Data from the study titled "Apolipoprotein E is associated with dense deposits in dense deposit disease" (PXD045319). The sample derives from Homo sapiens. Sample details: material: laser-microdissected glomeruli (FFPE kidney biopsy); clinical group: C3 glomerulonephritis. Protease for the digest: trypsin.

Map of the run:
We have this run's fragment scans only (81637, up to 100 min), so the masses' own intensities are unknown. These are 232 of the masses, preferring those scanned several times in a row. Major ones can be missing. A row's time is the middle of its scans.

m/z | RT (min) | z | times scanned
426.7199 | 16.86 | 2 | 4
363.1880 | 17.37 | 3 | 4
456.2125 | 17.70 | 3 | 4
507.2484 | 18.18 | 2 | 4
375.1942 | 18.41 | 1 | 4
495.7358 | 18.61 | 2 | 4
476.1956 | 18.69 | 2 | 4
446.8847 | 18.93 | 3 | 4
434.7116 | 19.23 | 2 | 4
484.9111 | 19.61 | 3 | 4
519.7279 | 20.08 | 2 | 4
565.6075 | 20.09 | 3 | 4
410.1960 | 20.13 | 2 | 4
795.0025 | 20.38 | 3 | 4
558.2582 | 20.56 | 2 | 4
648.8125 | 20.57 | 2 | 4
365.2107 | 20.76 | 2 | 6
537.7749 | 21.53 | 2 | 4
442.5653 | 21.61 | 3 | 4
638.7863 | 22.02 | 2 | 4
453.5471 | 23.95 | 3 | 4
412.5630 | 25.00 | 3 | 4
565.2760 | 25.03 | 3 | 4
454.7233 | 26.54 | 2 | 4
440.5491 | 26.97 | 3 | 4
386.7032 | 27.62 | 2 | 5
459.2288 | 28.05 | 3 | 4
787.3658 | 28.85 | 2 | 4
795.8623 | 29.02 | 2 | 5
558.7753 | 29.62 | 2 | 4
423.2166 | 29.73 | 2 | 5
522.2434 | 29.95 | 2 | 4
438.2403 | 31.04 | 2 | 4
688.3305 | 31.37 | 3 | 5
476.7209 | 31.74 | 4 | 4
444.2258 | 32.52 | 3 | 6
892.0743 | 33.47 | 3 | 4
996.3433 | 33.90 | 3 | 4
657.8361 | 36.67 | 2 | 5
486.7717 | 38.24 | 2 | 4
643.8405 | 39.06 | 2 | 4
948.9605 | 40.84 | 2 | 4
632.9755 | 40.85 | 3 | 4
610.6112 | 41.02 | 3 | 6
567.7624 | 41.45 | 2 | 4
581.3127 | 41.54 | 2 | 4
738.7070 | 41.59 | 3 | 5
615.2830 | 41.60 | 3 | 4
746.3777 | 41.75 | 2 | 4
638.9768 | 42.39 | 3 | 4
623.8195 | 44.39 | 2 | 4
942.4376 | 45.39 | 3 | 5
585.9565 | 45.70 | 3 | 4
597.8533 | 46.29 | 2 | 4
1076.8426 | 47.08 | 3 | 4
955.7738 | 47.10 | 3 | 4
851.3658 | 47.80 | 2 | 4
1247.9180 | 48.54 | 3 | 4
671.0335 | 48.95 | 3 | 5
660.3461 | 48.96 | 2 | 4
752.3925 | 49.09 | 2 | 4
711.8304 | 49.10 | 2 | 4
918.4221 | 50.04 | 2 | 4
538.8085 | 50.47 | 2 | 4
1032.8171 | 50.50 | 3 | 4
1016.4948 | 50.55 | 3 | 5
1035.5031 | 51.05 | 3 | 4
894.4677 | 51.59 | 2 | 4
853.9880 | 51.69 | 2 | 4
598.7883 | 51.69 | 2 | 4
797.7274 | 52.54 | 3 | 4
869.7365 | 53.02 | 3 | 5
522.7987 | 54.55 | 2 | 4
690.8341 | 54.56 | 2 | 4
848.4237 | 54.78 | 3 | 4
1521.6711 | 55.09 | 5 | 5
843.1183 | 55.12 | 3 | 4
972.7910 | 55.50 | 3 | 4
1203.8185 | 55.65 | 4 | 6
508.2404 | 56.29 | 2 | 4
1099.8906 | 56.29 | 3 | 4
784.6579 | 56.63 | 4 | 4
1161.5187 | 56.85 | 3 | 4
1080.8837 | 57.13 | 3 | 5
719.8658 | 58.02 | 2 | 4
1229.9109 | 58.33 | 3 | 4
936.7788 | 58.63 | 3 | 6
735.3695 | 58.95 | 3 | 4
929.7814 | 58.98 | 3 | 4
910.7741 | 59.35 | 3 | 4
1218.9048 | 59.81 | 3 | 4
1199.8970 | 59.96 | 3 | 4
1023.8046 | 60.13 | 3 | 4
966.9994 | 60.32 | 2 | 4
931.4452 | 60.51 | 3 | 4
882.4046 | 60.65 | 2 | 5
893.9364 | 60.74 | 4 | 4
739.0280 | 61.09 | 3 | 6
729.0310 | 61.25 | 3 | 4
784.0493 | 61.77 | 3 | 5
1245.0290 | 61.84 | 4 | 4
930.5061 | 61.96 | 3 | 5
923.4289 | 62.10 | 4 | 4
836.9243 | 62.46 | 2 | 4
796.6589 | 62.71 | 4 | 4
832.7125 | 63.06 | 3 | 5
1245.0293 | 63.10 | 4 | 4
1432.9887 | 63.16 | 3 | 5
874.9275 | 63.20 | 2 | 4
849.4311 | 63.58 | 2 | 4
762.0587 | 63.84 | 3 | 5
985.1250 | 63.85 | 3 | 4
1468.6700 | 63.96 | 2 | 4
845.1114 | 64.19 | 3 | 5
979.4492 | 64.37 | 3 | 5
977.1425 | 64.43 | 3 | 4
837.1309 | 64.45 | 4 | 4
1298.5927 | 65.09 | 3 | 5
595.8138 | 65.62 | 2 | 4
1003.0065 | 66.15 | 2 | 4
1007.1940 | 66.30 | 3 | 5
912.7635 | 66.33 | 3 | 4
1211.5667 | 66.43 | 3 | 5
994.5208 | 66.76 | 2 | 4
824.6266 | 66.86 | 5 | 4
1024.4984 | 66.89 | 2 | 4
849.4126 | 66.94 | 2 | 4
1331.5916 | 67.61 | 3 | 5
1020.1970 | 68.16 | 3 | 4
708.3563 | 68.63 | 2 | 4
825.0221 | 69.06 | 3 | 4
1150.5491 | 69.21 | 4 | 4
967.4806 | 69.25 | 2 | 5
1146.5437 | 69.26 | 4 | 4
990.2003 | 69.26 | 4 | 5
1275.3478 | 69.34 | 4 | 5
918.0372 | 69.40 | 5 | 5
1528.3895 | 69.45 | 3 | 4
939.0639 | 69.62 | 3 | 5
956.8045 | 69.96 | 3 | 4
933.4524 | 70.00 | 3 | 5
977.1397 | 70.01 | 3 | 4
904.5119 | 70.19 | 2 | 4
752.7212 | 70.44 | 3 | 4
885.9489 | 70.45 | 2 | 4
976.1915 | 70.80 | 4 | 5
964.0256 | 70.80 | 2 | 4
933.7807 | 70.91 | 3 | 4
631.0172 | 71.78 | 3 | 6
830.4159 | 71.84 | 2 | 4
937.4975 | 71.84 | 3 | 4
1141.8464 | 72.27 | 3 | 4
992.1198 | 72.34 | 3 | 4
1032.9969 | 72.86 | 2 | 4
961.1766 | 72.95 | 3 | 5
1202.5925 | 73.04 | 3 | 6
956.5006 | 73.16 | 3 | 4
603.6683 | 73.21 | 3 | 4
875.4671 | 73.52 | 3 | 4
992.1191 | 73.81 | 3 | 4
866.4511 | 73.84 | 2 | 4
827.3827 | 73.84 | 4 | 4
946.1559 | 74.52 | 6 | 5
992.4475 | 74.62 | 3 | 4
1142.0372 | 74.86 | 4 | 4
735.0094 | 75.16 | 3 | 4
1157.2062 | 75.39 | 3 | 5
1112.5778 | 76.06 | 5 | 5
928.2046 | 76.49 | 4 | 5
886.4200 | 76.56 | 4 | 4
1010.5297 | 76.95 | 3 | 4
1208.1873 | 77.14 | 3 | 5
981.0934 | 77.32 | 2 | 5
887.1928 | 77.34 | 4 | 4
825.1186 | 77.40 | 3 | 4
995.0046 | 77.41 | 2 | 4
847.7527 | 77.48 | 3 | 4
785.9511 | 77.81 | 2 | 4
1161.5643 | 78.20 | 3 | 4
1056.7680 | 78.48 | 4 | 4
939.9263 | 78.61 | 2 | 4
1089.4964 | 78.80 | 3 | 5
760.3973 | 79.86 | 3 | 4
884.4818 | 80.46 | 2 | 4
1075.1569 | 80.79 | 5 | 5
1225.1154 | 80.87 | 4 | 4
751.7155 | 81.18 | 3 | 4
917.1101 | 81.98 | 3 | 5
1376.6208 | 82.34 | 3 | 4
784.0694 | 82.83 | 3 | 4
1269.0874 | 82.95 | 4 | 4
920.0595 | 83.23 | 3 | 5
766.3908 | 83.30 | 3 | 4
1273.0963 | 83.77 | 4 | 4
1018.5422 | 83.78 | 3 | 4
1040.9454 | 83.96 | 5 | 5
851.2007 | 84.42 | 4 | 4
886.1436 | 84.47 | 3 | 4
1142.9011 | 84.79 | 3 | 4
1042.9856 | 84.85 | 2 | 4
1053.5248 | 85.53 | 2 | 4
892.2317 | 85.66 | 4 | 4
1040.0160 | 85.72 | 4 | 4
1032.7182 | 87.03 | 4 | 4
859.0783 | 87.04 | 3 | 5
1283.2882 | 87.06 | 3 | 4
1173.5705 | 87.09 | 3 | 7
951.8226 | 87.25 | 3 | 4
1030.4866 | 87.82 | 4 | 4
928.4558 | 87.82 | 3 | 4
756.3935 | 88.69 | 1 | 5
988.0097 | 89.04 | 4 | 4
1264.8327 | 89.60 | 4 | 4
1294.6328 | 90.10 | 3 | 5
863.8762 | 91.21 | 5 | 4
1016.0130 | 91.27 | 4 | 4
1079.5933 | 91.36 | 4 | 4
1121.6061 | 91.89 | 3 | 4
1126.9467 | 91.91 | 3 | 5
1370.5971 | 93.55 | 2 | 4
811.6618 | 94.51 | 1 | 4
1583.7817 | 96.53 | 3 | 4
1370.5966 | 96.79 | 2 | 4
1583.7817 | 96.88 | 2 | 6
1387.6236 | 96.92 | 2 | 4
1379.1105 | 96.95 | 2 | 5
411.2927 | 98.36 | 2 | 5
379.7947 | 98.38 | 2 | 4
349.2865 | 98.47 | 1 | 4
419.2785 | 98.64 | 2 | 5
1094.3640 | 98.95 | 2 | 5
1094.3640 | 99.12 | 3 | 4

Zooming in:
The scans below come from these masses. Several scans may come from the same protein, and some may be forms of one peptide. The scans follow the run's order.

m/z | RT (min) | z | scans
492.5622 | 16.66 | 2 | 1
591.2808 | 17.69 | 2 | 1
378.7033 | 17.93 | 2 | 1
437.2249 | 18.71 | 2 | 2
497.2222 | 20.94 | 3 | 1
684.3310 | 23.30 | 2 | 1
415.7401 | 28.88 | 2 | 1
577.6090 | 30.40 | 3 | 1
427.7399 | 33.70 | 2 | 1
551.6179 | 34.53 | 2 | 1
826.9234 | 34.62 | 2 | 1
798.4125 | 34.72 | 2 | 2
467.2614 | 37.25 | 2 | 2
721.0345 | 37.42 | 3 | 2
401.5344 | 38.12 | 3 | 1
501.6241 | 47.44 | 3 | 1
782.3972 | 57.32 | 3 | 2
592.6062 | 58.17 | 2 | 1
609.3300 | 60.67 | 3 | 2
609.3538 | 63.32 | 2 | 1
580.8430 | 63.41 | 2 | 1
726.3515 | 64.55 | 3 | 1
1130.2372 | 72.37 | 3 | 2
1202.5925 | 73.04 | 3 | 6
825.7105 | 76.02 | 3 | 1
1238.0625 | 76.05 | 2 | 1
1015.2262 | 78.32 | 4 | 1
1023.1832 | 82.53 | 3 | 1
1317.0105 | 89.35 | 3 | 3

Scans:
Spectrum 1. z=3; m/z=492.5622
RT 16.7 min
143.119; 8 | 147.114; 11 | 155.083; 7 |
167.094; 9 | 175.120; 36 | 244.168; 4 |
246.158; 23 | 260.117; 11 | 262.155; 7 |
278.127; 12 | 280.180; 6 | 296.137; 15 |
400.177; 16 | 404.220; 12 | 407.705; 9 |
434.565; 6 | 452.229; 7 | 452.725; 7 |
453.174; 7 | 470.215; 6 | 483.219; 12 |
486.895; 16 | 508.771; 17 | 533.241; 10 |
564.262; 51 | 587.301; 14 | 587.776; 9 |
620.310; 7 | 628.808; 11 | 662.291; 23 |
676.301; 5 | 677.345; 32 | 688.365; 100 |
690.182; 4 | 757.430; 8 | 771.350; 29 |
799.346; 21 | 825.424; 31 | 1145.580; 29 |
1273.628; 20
Rank 1: C[Propionamide]TKEEHLC[Carbamidomethyl]TQR (prob. 0.70)
Protein: Isoform 2 of Tropomyosin alpha-3 chain (TPM3, P06753-2), if the peptide is right
Fragment matches: y1 175.120, b6++ 400.177, y3 404.220, y6++ 407.705, precursor-NH3+++ 486.895, b4 533.241, y4 564.262, b5 662.291, y5 677.345, a6 771.350, b6 799.346

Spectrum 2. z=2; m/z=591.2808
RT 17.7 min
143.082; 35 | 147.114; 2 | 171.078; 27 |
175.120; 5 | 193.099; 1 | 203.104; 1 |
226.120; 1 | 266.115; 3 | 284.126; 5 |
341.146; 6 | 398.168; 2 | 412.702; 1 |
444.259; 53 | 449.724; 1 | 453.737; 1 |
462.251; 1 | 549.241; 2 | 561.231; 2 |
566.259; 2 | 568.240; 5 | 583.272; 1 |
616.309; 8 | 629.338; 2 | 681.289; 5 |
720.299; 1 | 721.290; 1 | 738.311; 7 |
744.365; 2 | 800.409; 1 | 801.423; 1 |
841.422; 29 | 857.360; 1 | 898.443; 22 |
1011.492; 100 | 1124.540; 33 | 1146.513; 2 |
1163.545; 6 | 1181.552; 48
Rank 1: GP[Oxidation]P[Oxidation]GPQGDP[Oxidation]GVR (prob. 0.75)
Protein: Collagen alpha-1(VII) chain (COL7A1, Q02388), if the peptide is right
Fragment matches: a2 143.082, b2 171.078, y1 175.120, PQ internal 226.120, b3-H2O 266.115, b3 284.126, b4 341.146, PQGD internal 398.168, y8-NH3++ 412.702, y4 444.259, y9++ 449.724, b6 566.259, P[Oxidation]GPQGD internal 568.240, y6 616.309, b8-H2O 720.299, b8-NH3 721.290, b8 738.311, y7 744.365, y8 841.422, y9 898.443, y10 1011.492, y11 1124.540

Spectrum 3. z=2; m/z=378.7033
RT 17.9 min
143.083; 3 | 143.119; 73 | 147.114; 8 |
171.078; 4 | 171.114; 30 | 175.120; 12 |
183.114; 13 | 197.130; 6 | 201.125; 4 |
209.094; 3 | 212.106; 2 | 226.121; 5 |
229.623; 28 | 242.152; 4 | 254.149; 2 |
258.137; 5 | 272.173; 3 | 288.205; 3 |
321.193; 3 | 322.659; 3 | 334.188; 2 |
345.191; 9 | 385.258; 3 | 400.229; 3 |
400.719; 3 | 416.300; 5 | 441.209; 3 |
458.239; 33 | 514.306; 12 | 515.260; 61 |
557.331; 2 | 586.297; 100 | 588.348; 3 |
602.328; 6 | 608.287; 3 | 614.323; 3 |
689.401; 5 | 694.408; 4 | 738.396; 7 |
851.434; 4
Rank 1: GLAGP[Oxidation]P[Oxidation]GR (prob. 0.75)
Protein: Collagen alpha-1(VII) chain (COL7A1, Q02388), if the peptide is right
Fragment matches: GP[Oxidation]-CO internal 143.083, a2 143.119, GP[Oxidation] internal 171.078, b2 171.114, y1 175.120, y4++ 229.623, b3 242.152, y5++ 258.137, y3 345.191, y4-NH3 441.209, y4 458.239, y5 515.260, y6 586.297

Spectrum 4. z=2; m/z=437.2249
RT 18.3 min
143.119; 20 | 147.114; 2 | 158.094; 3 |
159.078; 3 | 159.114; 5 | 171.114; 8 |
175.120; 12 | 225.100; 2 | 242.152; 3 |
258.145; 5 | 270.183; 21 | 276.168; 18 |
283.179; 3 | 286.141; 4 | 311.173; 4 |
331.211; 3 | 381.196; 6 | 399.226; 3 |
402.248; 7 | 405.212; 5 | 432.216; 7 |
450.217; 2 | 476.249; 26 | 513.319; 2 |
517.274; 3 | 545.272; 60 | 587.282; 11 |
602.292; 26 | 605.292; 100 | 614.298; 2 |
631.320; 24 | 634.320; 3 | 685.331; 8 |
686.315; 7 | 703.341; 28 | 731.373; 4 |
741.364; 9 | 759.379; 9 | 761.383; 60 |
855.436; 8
Rank 1: GLTGP[Oxidation]P[Oxidation]GSR (prob. 0.75)
Protein: Collagen alpha-1(VII) chain (COL7A1, Q02388), if the peptide is right
Fragment matches: a2 143.119, y1-NH3 158.094, b2 171.114, y1 175.120, b4-H2O 311.173, y5 545.272, y6 602.292, y7-H2O 685.331, y7-NH3 686.315, y7 703.341

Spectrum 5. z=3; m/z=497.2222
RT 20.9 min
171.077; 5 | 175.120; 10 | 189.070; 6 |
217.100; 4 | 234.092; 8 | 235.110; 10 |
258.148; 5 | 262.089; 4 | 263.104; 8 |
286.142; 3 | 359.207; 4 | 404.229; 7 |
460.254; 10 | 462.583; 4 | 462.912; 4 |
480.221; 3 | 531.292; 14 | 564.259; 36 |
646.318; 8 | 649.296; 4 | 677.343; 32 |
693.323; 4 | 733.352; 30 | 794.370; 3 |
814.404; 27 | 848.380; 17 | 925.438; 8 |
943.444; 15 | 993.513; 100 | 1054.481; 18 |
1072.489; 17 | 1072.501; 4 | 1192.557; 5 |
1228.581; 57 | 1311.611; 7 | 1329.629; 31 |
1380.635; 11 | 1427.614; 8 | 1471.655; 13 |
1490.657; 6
Rank 1: C[Carbamidomethyl]TK[Formyl]EEHLC[Carbamidomethyl]TQR (prob. 0.90)
Protein: Isoform 2 of Tropomyosin alpha-3 chain (TPM3, P06753-2)
Fragment matches: y1 175.120, a2 234.092, TK[Formyl] internal 258.148, b2 262.089, K[Formyl]E internal 286.142, y3 404.229, y4 564.259, y5 677.343, y6 814.404, y7-H2O 925.438, y7 943.444, y8-H2O 1054.481, y8 1072.489, y9 1228.581, y10-H2O 1311.611, y10 1329.629

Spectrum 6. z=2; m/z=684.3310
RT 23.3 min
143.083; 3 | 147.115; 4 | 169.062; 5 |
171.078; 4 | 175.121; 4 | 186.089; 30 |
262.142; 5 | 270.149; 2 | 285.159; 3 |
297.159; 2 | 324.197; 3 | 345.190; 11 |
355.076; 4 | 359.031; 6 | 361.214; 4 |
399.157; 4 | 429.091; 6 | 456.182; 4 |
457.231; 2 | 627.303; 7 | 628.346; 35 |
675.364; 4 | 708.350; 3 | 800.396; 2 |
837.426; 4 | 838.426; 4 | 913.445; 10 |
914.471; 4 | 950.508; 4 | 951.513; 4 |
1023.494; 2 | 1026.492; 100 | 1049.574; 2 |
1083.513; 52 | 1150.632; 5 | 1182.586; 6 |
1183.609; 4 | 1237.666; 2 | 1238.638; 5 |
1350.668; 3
Rank 1: GQVGP[Oxidation]P[Oxidation]GDP[Oxidation]GLP[Oxidation]GR (prob. 0.75)
Protein: Collagen alpha-1(VII) chain (COL7A1, Q02388), if the peptide is right
Fragment matches: GP[Oxidation]-CO internal 143.083, b2-NH3 169.062, GP[Oxidation] internal 171.078, y1 175.121, b2 186.089, VGP[Oxidation] internal 270.149, b3 285.159, y3 345.190, P[Oxidation]P[Oxidation]GD internal 399.157, y9++ 457.231, y6 628.346, y8 800.396, y9 913.445, b11 1023.494, y10 1026.492, y11 1083.513, y12 1182.586

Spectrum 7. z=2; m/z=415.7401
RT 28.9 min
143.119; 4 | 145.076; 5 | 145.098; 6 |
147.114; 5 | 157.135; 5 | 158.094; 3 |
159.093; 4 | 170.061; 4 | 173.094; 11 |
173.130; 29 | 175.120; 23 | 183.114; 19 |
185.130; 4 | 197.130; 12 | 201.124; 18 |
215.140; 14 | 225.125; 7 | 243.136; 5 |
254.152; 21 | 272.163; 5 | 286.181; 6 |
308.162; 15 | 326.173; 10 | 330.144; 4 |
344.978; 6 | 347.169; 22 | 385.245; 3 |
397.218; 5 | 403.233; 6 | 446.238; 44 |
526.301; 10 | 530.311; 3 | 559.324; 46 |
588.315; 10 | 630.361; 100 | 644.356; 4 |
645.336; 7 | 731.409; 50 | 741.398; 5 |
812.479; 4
Rank 1: VTALVGDR (prob. 0.99)
Protein: Collagen alpha-1(VII) chain (COL7A1, Q02388)
Fragment matches: TA-CO internal 145.098, AL-CO internal 157.135, y1-NH3 158.094, TA internal 173.094, a2 173.130, y1 175.120, b2-H2O 183.114, AL internal 185.130, b2 201.124, b3-H2O 254.152, b3 272.163, y3-NH3 330.144, y3 347.169, b4 385.245, y4 446.238, y5 559.324, y6 630.361, y7 731.409

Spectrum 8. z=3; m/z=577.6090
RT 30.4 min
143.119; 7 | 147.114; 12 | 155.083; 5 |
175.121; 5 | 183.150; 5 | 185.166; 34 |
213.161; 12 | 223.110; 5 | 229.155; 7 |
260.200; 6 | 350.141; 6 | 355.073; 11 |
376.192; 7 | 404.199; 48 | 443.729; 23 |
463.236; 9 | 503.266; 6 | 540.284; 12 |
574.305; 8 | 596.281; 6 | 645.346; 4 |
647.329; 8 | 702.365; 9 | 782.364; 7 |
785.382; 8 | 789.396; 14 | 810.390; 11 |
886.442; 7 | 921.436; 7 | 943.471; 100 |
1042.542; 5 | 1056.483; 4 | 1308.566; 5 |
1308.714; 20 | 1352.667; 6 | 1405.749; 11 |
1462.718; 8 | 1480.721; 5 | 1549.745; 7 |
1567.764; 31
Rank 1: YSQKEDK[Acetyl]YEEEIK (prob. 0.70); YSQK[Acetyl]EDKYEEEIK (prob. 0.15)
Protein: Isoform 2 of Tropomyosin alpha-3 chain (TPM3, P06753-2) (or a close relative)
Fragment matches, assuming the first: immonium K(ac) 143.119, y1 147.114, a2 223.110, y2 260.200, y5 647.329, y6 810.390, b7 921.436, y10 1352.667, y11-H2O 1462.718, y11 1480.721, y12-H2O 1549.745, y12 1567.764

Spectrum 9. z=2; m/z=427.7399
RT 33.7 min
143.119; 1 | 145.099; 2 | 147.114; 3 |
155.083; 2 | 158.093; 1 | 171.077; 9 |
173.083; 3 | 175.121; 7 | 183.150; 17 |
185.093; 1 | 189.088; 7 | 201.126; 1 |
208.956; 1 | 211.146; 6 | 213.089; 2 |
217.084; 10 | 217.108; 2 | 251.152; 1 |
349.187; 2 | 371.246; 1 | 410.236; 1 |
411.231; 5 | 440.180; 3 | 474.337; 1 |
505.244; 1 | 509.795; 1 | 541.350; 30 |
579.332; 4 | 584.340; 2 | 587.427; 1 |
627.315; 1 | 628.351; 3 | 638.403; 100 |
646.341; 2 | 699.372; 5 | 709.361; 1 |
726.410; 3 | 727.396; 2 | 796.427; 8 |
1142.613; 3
Rank 1: TDPLGPVR (prob. 0.90)
Protein: Collagen alpha-1(VII) chain (COL7A1, Q02388)
Fragment matches: GP internal 155.083, y1-NH3 158.093, y1 175.121, PL-CO internal 183.150, DP-CO internal 185.093, a2 189.088, PL internal 211.146, DP internal 213.089, b2 217.084, y3 371.246, y5 541.350, y6 638.403

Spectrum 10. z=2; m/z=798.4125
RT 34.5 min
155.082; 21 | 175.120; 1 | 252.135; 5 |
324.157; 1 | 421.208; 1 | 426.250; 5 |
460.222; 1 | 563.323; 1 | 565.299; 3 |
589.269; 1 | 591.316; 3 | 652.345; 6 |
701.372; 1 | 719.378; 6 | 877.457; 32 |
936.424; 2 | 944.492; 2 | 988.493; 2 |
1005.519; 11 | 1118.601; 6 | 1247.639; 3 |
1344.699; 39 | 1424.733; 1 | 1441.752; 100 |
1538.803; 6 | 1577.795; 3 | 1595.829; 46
Rank 1: GPPPELQPQPEGPPR (prob. 0.99)
Protein: Laminin subunit alpha-5 (LAMA5, O15230)
Fragment matches: b2 155.082, y1 175.120, b3 252.135, PPE internal 324.157, PPPE internal 421.208, y4 426.250, b5-H2O 460.222, a6 563.323, PPELQ internal 565.299, b6 591.316, y6 652.345, b7-H2O 701.372, b7 719.378, y8 877.457, b9 944.492, y9-NH3 988.493, y9 1005.519, y10 1118.601, y11 1247.639, y12 1344.699, y13-NH3 1424.733, y13 1441.752, y14 1538.803, precursor 1595.829

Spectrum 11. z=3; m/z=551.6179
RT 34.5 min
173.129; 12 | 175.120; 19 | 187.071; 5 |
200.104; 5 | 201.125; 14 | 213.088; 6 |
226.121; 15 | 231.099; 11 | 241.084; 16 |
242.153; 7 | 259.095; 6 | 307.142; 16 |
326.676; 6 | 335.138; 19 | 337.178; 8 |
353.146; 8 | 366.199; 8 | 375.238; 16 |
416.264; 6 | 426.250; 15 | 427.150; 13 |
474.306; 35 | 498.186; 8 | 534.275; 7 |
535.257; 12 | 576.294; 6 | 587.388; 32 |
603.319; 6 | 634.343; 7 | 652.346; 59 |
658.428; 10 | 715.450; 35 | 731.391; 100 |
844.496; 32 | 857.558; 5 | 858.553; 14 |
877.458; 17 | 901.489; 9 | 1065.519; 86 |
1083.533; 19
Rank 1: [Carbamidomethyl]-GPPPELQPQPEGPPR (prob. 0.35)
Protein: Laminin subunit alpha-5 (LAMA5, O15230), if the peptide is right
Fragment matches: y1 175.120, y6++ 326.676, y4 426.250, b5 535.257, y6 652.346, y8 877.458

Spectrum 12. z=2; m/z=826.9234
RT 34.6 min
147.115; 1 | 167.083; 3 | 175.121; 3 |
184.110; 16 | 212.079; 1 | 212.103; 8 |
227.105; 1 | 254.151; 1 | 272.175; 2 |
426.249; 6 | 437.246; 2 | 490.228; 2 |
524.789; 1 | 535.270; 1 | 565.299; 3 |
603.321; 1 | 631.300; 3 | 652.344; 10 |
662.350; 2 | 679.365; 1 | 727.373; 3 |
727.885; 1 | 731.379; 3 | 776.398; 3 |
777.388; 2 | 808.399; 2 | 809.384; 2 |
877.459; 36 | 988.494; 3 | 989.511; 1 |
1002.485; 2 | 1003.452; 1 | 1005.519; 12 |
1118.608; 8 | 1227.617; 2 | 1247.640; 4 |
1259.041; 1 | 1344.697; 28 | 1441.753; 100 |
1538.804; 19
Against scan 10, this peptide measures about 57.02 Da heavier. Recurring here: scan 10's y6, y8, y9, y10, y11, y12, y13 and y14. Shifted by that mass: that scan's b2 to 212.103, b7 to 776.398.
Rank 1: [Carbamidomethyl]-GPPPELQPQPEGPPR (prob. 0.85)
Protein: Laminin subunit alpha-5 (LAMA5, O15230)
Fragment matches: y1 175.121, a2 184.110, b2 212.103, PE internal 227.105, y2 272.175, y4 426.249, PPEL internal 437.246, PPELQ internal 565.299, y6 652.344, PPPELQ internal 662.350, b7 776.398, y8 877.459, y9-NH3 988.494, y9 1005.519, y10 1118.608, b11 1227.617, y11 1247.640, y12 1344.697, y13 1441.753, y14 1538.804

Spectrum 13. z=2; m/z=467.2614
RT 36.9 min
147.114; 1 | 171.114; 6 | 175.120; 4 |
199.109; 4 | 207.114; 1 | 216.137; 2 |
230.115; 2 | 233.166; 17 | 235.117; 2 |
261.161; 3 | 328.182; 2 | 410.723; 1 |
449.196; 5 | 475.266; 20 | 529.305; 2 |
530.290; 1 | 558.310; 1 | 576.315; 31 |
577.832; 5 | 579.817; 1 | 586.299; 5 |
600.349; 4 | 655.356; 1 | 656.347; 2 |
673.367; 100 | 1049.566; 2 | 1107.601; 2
Rank 1: LFPTGGSVR (prob. 0.99)
Protein: Laminin subunit alpha-5 (LAMA5, O15230)
Fragment matches: PT-CO internal 171.114, y1 175.120, PT internal 199.109, a2 233.166, b2 261.161, y7-H2O++ 328.182, y8++ 410.723, y5 475.266, y6-H2O 558.310, y6 576.315, y7-H2O 655.356, y7-NH3 656.347, y7 673.367

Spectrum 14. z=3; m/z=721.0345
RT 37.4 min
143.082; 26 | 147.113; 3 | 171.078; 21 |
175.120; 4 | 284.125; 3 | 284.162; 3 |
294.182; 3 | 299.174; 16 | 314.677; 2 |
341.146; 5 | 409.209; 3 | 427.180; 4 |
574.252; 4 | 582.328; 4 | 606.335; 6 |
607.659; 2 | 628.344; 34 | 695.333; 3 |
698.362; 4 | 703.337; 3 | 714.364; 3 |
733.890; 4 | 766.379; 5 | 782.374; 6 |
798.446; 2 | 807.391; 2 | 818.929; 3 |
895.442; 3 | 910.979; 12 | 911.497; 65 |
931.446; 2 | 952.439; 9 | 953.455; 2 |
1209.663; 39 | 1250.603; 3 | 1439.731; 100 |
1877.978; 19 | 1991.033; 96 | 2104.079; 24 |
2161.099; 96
Rank 1: GP[Oxidation]P[Oxidation]GPSGLAGEP[Oxidation]GKP[Oxidation]GIP[Oxidation]GLP[Oxidation]GR (prob. 0.75)
Protein: Collagen alpha-1(VII) chain (COL7A1, Q02388), if the peptide is right
Fragment matches: a2 143.082, b2 171.078, y1 175.120, b3 284.125, P[Oxidation]GI internal 284.162, P[Oxidation]GK internal 299.174, y6++ 314.677, b4 341.146, P[Oxidation]GKP[Oxidation]GI internal 582.328, y6 628.344, b8 695.333, y14++ 698.362, y15++ 733.890, b9 766.379, y8 798.446, y17++ 818.929, y19++ 910.979, y9 911.497, b11 952.439, y12 1209.663, b14 1250.603, y20 1877.978, y21 1991.033, y22 2104.079, precursor 2161.099

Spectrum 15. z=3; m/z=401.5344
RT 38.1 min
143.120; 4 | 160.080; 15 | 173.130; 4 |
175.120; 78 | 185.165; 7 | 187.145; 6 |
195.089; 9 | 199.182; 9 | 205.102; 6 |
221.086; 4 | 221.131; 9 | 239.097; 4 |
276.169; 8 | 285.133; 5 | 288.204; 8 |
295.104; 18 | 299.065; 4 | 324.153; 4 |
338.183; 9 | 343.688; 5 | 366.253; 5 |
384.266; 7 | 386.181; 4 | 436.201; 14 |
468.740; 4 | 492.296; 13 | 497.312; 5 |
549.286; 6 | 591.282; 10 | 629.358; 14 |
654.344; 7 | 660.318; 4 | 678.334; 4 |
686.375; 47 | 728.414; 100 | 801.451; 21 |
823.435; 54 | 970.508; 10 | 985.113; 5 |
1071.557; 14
Rank 1: MTFHGHGFLR (prob. 0.99)
Protein: Laminin subunit alpha-5 (LAMA5, O15230)
Fragment matches: y1 175.120, HG internal 195.089, a2 205.102, y2 288.204, y6++ 343.688, y4 492.296, y5 629.358, y6 686.375, y7 823.435, y8 970.508, y9 1071.557

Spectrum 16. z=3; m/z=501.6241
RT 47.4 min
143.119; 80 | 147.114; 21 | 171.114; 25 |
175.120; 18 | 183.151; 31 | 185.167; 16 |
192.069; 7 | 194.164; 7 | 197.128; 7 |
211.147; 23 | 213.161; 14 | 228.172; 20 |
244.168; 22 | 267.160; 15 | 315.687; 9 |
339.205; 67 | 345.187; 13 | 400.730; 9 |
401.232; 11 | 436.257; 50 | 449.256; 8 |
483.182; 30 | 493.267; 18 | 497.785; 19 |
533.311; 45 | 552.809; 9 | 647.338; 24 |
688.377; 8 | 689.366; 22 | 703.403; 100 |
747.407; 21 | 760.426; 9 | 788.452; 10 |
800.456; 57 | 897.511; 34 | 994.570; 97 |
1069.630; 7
Rank 1: AVPLQPPPPLTSASK (prob. 0.99)
Protein: Laminin subunit alpha-5 (LAMA5, O15230)
Fragment matches: a2 143.119, y1 147.114, b2 171.114, PL-CO internal 183.151, VP internal 197.128, PL internal 211.147, PLQ internal 339.205, y8++ 400.730, PLQP internal 436.257, y9++ 449.256, y5 493.267, y10++ 497.785, PLQPP internal 533.311, y11-H2O++ 552.809, b7 703.403, b8 800.456, b9 897.511, y10 994.570

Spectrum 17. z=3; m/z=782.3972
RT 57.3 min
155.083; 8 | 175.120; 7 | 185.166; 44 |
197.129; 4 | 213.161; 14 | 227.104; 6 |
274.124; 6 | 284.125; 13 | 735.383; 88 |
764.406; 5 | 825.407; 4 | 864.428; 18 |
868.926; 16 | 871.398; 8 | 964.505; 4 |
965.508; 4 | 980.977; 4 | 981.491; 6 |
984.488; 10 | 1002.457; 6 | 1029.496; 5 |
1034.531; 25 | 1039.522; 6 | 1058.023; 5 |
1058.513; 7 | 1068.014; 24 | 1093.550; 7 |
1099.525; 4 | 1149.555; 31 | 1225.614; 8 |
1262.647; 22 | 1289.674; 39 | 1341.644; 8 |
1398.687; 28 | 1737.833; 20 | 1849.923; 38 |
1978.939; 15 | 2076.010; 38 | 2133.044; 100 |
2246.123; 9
Rank 1: VLGPELSSYHLDGLEPATQYR (prob. 0.99)
Protein: Collagen alpha-1(VII) chain (COL7A1, Q02388)
Fragment matches: GP internal 155.083, y1 175.120, a2 185.166, b2 213.161, PE internal 227.104, GPE internal 284.125, y6 735.383, y14++ 825.407, y7 864.428, y15++ 868.926, y17-H2O++ 980.977, y18-H2O++ 1029.496, y9 1034.531, y19-H2O++ 1058.023, y19-NH3++ 1058.513, y10 1149.555, y11 1262.647, y16 1849.923, y17 1978.939, y18 2076.010, y19 2133.044, y20 2246.123

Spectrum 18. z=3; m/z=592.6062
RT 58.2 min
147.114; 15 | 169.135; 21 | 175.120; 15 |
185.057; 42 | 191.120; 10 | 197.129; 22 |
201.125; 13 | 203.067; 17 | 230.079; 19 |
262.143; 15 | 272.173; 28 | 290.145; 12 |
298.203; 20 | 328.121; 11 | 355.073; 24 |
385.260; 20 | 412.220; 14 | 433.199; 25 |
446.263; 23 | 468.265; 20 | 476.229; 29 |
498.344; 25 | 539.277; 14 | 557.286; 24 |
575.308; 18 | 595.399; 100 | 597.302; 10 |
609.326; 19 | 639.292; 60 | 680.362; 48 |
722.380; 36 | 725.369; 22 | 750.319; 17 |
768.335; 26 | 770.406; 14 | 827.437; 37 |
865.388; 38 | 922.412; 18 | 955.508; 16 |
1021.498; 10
Rank 1: APWIEQEGPEYWDR (prob. 0.99)
Protein: HLA class I histocompatibility antigen, B alpha chain (HLA-B, P01889)
Fragment matches: y1 175.120, y2 290.145, y6++ 433.199, b4 468.265, y3 476.229, b5 597.302, y4 639.292, b6 725.369, y5-H2O 750.319, y5 768.335, y6 865.388, y7 922.412

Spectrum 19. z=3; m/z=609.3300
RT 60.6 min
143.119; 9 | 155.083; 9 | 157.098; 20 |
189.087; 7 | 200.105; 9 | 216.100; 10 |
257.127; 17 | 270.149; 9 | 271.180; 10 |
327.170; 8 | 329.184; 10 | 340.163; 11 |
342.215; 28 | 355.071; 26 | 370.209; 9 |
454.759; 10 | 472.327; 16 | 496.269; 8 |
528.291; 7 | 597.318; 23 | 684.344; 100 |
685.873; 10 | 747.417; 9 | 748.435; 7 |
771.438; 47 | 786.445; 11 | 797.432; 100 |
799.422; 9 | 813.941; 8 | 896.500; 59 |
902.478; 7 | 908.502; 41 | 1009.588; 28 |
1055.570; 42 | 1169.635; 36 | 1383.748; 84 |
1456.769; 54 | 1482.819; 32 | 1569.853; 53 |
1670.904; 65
Rank 1: AGAGLSSLC[Carbamidomethyl]LVLSTRPHS (prob. 0.90)
Protein: Putative hydrolase DDAH2 (DDAH2, O95865)
Fragment matches: ST internal 189.087, b3 200.105, b4 257.127, AGLS internal 329.184, y3 340.163, a5 342.215, b5 370.209, y4 496.269, y5 597.318, y6 684.344, y7 797.432, y15++ 813.941, y8 896.500, y9 1009.588, y13 1456.769, y14 1569.853

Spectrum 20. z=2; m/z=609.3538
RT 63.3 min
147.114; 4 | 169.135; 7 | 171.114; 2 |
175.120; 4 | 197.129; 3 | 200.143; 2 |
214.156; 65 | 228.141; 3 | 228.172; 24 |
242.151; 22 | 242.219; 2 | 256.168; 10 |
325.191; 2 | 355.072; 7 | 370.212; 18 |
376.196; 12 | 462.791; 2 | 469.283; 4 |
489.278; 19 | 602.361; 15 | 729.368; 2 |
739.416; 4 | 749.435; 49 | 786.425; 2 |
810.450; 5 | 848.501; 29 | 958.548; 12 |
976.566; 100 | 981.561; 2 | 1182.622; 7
Rank 1: [Carbamidomethyl]-AIQVFLLGGSR (prob. 0.60)
Protein: Laminin subunit alpha-5 (LAMA5, O15230), if the peptide is right
Fragment matches: LG internal 171.114, y1 175.120, a2 214.156, b2 242.151, b3 370.212, y4 376.196, b4 469.283, y5 489.278, y6 602.361, y7 749.435, y8 848.501, y9-H2O 958.548, y9 976.566

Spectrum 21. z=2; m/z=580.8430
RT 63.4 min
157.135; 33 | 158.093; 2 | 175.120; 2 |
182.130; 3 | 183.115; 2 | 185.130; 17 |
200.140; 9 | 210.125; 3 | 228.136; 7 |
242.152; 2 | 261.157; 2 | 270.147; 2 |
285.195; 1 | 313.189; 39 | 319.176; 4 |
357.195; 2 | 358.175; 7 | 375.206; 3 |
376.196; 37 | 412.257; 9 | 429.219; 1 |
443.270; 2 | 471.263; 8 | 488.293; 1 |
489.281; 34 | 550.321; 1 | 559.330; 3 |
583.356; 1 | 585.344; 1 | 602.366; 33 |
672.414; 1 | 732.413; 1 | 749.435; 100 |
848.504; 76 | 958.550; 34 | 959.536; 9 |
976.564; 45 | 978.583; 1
Rank 1: AIQVFLLGGSR (prob. 0.99)
Protein: Laminin subunit alpha-5 (LAMA5, O15230)
Fragment matches: a2 157.135, y1-NH3 158.093, y1 175.120, b2 185.130, QV-CO internal 200.140, QV internal 228.136, IQ internal 242.152, a3 285.195, b3 313.189, y3 319.176, QVF internal 375.206, y4 376.196, b4 412.257, IQVF internal 488.293, y5 489.281, b5 559.330, y6-NH3 585.344, y6 602.366, b6 672.414, y7-NH3 732.413, y7 749.435, y8 848.504, y9-H2O 958.550, y9-NH3 959.536, y9 976.564

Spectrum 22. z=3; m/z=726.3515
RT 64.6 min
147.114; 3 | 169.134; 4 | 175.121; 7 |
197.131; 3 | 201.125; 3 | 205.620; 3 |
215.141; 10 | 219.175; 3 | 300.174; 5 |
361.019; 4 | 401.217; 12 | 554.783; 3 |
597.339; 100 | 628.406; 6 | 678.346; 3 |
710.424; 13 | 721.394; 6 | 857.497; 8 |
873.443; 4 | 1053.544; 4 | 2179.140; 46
Rank 1: EIVETWDESSGSFLPVPER (prob. 0.90)
Protein: Collagen alpha-1(VII) chain (COL7A1, Q02388)
Fragment matches: PV-CO internal 169.134, y1 175.121, PV internal 197.131, a2 215.141, y3 401.217, y5 597.339, y6 710.424, y7 857.497

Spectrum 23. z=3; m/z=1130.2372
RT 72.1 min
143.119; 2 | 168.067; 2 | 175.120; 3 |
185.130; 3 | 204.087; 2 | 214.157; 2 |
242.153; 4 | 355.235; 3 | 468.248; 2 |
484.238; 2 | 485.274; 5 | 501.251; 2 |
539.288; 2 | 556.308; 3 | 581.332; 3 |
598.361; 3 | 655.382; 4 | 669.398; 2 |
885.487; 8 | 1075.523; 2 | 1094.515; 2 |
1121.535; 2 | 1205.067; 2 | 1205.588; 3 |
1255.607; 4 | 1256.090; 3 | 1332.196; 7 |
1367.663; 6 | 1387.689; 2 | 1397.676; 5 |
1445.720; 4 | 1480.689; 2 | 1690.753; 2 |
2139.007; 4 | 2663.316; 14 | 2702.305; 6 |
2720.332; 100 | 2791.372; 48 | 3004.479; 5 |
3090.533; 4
Rank 1: LALSNVAPLTGNVYSGFGFH[Carbamidomethyl]SAQDSALLYYR (prob. 0.30)
Protein: Laminin subunit alpha-5 (LAMA5, O15230), if the peptide is right
Fragment matches: y1 175.120, b2 185.130, y3 501.251, b6-NH3 581.332, b6 598.361, b7 669.398, y7 885.487, y21++ 1205.067, y22++ 1255.607, y25-NH3++ 1387.689, y26++ 1445.720, y18 2139.007, y24-H2O 2702.305, y24 2720.332, y25 2791.372, y27 3004.479

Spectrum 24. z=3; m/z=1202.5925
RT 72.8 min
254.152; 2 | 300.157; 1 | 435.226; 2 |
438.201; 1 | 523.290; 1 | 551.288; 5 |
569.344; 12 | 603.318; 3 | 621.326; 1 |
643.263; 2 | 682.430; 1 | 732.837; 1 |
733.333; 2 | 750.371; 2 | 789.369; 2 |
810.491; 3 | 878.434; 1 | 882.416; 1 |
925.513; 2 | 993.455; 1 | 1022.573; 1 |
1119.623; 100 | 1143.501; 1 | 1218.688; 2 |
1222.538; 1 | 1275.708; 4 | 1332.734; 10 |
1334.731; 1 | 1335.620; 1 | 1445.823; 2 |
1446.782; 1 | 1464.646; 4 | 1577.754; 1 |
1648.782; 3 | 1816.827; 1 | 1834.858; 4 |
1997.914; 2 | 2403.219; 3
Rank 1: ATVYSVEQDNDLELADAYYLGGVPPDQLPPSLR (prob. 0.99)
Protein: Laminin subunit alpha-5 (LAMA5, O15230)
Fragment matches: b3-H2O 254.152, LAD internal 300.157, b4 435.226, PPDQ internal 438.201, PPDQL internal 551.288, y5 569.344, b6-H2O 603.318, b6 621.326, y6 682.430, b7 750.371, y7 810.491, b8 878.434, y8 925.513, b9 993.455, y9 1022.573, y10 1119.623, y11 1218.688, b11 1222.538, y12 1275.708, y13 1332.734, b12 1335.620, y14 1445.823, b13 1464.646, b14 1577.754, b15 1648.782, b17-H2O 1816.827, b17 1834.858, b18 1997.914

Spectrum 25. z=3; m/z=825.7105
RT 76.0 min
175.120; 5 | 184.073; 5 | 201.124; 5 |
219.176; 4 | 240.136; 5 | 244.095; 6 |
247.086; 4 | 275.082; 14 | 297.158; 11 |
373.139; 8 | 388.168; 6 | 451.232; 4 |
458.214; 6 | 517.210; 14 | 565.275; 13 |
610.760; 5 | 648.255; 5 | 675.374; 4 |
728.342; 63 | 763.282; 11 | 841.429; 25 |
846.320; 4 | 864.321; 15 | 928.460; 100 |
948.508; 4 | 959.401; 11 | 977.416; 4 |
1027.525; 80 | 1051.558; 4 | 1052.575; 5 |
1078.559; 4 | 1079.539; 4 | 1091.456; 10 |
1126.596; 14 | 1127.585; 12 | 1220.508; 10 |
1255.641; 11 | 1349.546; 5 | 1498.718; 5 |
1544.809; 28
Rank 1: [Carbamidomethyl]-GC[Carbamidomethyl]IEMDTLNEEVVSLYNFER (prob. 0.85)
Protein: Laminin subunit alpha-5 (LAMA5, O15230)
Fragment matches: y1 175.120, SL internal 201.124, NE internal 244.095, a2 247.086, b2 275.082, NEE internal 373.139, b3 388.168, y3 451.232, b4 517.210, y4 565.275, b5 648.255, y5 728.342, b6 763.282, y6 841.429, b7-H2O 846.320, b7 864.321, y7 928.460, b8-H2O 959.401, b8 977.416, y8 1027.525, b9 1091.456, y9 1126.596, b10 1220.508, y10 1255.641, b11 1349.546, y12 1498.718

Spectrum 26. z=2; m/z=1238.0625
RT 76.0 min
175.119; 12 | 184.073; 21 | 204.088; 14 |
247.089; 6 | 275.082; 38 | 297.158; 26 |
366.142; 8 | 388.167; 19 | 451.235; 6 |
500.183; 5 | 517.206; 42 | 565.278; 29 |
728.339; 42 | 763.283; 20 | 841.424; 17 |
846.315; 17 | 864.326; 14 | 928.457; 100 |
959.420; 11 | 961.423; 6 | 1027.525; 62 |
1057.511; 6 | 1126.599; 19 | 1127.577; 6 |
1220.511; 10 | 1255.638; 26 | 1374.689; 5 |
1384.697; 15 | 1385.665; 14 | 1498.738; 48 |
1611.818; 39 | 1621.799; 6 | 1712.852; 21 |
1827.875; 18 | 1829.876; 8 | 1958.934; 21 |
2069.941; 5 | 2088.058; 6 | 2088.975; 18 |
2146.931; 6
The same neutral mass as scan 25, at another charge and at about the same time. Recurring here: scan 25's y4, y5, y6, y7, y8, y9, y10 and y12.
Rank 1: [Carbamidomethyl]-GC[Carbamidomethyl]IEMDTLNEEVVSLYNFER (prob. 0.85)
Protein: Laminin subunit alpha-5 (LAMA5, O15230)
Fragment matches: y1 175.119, a2 247.089, b2 275.082, b3 388.167, y3 451.235, b4 517.206, y4 565.278, y5 728.339, b6 763.283, y6 841.424, b7-H2O 846.315, b7 864.326, y7 928.457, b8-H2O 959.420, y8 1027.525, y9 1126.599, b10 1220.511, y10 1255.638, y11 1384.697, y12 1498.738, y13 1611.818, y14 1712.852, y15 1827.875, y16 1958.934, y17-H2O 2069.941

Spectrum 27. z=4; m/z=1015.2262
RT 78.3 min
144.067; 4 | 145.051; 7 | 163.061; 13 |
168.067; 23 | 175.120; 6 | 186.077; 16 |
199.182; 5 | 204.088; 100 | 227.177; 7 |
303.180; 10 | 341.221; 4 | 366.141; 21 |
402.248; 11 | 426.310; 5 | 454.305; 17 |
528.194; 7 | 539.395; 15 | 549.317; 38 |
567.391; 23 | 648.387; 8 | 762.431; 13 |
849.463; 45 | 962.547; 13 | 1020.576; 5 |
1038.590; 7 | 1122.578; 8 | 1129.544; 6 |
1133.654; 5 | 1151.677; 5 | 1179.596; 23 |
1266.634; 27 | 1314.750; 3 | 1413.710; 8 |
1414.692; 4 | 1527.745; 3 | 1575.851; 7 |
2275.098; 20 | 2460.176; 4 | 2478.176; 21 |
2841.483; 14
Rank 1: no reliable match

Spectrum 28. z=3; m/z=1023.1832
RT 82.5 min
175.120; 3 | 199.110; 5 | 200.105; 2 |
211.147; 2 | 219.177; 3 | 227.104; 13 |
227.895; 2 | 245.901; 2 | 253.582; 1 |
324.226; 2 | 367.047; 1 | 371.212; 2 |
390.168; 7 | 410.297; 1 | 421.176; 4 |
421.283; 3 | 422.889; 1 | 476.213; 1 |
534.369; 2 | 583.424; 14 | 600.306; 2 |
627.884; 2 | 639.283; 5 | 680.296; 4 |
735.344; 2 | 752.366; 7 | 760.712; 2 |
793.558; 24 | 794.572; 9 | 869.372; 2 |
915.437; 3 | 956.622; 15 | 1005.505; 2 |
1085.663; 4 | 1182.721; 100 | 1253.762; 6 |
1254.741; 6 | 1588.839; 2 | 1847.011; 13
Rank 1: YEQFALYGYATTADGYAPEYPLPLIIK (prob. 0.90)
Protein: Desmocollin-1 (DSC1, Q08554), a common contaminant
Fragment matches: PE-CO internal 199.110, PL internal 211.147, PE internal 227.104, PEY internal 390.168, b3 421.176, PLPL internal 421.283, PLPLI internal 534.369, y5 583.424, PEYPL internal 600.306, b5 639.283, b6-NH3 735.344, b6 752.366, y7 793.558, b7 915.437, y8 956.622, y9 1085.663, y10 1182.721, y11 1253.762

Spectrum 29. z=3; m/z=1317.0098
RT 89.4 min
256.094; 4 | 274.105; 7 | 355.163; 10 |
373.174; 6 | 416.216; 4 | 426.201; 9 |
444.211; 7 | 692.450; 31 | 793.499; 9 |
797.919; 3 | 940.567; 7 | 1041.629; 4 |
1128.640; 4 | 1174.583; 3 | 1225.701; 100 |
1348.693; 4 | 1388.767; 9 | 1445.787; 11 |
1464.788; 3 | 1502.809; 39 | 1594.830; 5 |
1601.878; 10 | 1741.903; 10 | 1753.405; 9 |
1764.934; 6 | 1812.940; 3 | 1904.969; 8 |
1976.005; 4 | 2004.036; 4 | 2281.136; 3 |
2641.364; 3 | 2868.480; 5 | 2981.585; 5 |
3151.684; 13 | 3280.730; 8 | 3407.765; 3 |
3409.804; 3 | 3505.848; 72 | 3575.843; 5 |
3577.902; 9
Rank 1: GDTVAPGAEGLLNLRPDDFVFYVGGYPSTFTPPPLLR (prob. 0.99)
Protein: Laminin subunit alpha-5 (LAMA5, O15230)
Fragment matches: b3-H2O 256.094, b3 274.105, b4-H2O 355.163, b4 373.174, a5 416.216, b5-H2O 426.201, b5 444.211, y6 692.450, y7 793.499, y8 940.567, y10 1128.640, b22++ 1174.583, y11 1225.701, y12 1388.767, y13 1445.787, b15 1464.788, y14 1502.809, y15 1601.878, y16 1764.934, y23 2641.364, y25 2868.480, y26 2981.585, y28 3151.684, y29 3280.730, y32 3505.848

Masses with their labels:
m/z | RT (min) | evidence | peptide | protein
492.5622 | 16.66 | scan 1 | C[Propionamide]TKEEHLC[Carbamidomethyl]TQR (uncertain) | TPM3, if the peptide is right
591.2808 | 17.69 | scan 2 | GP[Oxidation]P[Oxidation]GPQGDP[Oxidation]GVR (uncertain) | COL7A1, if the peptide is right
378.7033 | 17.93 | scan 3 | GLAGP[Oxidation]P[Oxidation]GR (uncertain) | COL7A1, if the peptide is right
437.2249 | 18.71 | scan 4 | GLTGP[Oxidation]P[Oxidation]GSR (uncertain) | COL7A1, if the peptide is right
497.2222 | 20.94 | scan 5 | C[Carbamidomethyl]TK[Formyl]EEHLC[Carbamidomethyl]TQR | TPM3
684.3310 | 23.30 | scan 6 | GQVGP[Oxidation]P[Oxidation]GDP[Oxidation]GLP[Oxidation]GR (uncertain) | COL7A1, if the peptide is right
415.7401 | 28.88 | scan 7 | VTALVGDR | COL7A1
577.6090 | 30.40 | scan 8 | YSQKEDK[Acetyl]YEEEIK (site uncertain) | TPM3 (or a close relative)
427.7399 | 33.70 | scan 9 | TDPLGPVR | COL7A1
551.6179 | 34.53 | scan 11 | [Carbamidomethyl]-GPPPELQPQPEGPPR (only a guess) | LAMA5, if the peptide is right
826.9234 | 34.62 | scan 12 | [Carbamidomethyl]-GPPPELQPQPEGPPR | LAMA5
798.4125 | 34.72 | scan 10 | GPPPELQPQPEGPPR | LAMA5
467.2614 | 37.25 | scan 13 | LFPTGGSVR | LAMA5
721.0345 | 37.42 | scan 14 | GP[Oxidation]P[Oxidation]GPSGLAGEP[Oxidation]GKP[Oxidation]GIP[Oxidation]GLP[Oxidation]GR (uncertain) | COL7A1, if the peptide is right
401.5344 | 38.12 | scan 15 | MTFHGHGFLR | LAMA5
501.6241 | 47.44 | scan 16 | AVPLQPPPPLTSASK | LAMA5
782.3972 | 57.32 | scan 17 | VLGPELSSYHLDGLEPATQYR | COL7A1
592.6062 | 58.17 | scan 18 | APWIEQEGPEYWDR | HLA-B
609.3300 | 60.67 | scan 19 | AGAGLSSLC[Carbamidomethyl]LVLSTRPHS | DDAH2
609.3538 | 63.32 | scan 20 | [Carbamidomethyl]-AIQVFLLGGSR (uncertain) | LAMA5, if the peptide is right
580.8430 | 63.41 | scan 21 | AIQVFLLGGSR | LAMA5
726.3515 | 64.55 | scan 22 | EIVETWDESSGSFLPVPER | COL7A1
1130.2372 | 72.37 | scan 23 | LALSNVAPLTGNVYSGFGFH[Carbamidomethyl]SAQDSALLYYR (only a guess) | LAMA5, if the peptide is right
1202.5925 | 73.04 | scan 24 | ATVYSVEQDNDLELADAYYLGGVPPDQLPPSLR | LAMA5
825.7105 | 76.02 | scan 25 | [Carbamidomethyl]-GC[Carbamidomethyl]IEMDTLNEEVVSLYNFER | LAMA5
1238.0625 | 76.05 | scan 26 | [Carbamidomethyl]-GC[Carbamidomethyl]IEMDTLNEEVVSLYNFER | LAMA5
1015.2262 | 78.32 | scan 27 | unknown | -
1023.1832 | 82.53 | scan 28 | YEQFALYGYATTADGYAPEYPLPLIIK | DSC1, a contaminant
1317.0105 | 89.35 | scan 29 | GDTVAPGAEGLLNLRPDDFVFYVGGYPSTFTPPPLLR | LAMA5

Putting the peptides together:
- Scans 5 and 8: 2 peptides of Isoform 2 of Tropomyosin alpha-3 chain (TPM3, P06753-2). These scans cover residues 178-190 and 226-236 of its 248 residues. 1 of the peptides could also come from a close relative. Scan 1 may belong here too.
- Scans 7, 9, 17 and 22: 4 peptides of Collagen alpha-1(VII) chain (COL7A1, Q02388). These scans cover residues 683-690, 844-851, 911-931 and 1958-1976 of its 2944 residues. Scans 2, 3, 4, 6 and 14 may belong here too.
- Scans 10, 12, 13, 15, 16, 21, 24, 25, 26 and 29: 8 peptides of Laminin subunit alpha-5 (LAMA5, O15230). These scans cover residues 2856-2892, 2898-2917, 3011-3036, 3046-3078, 3080-3088, 3125-3134 and 3229-3243 of its 3695 residues. Scans 11, 20 and 23 may belong here too.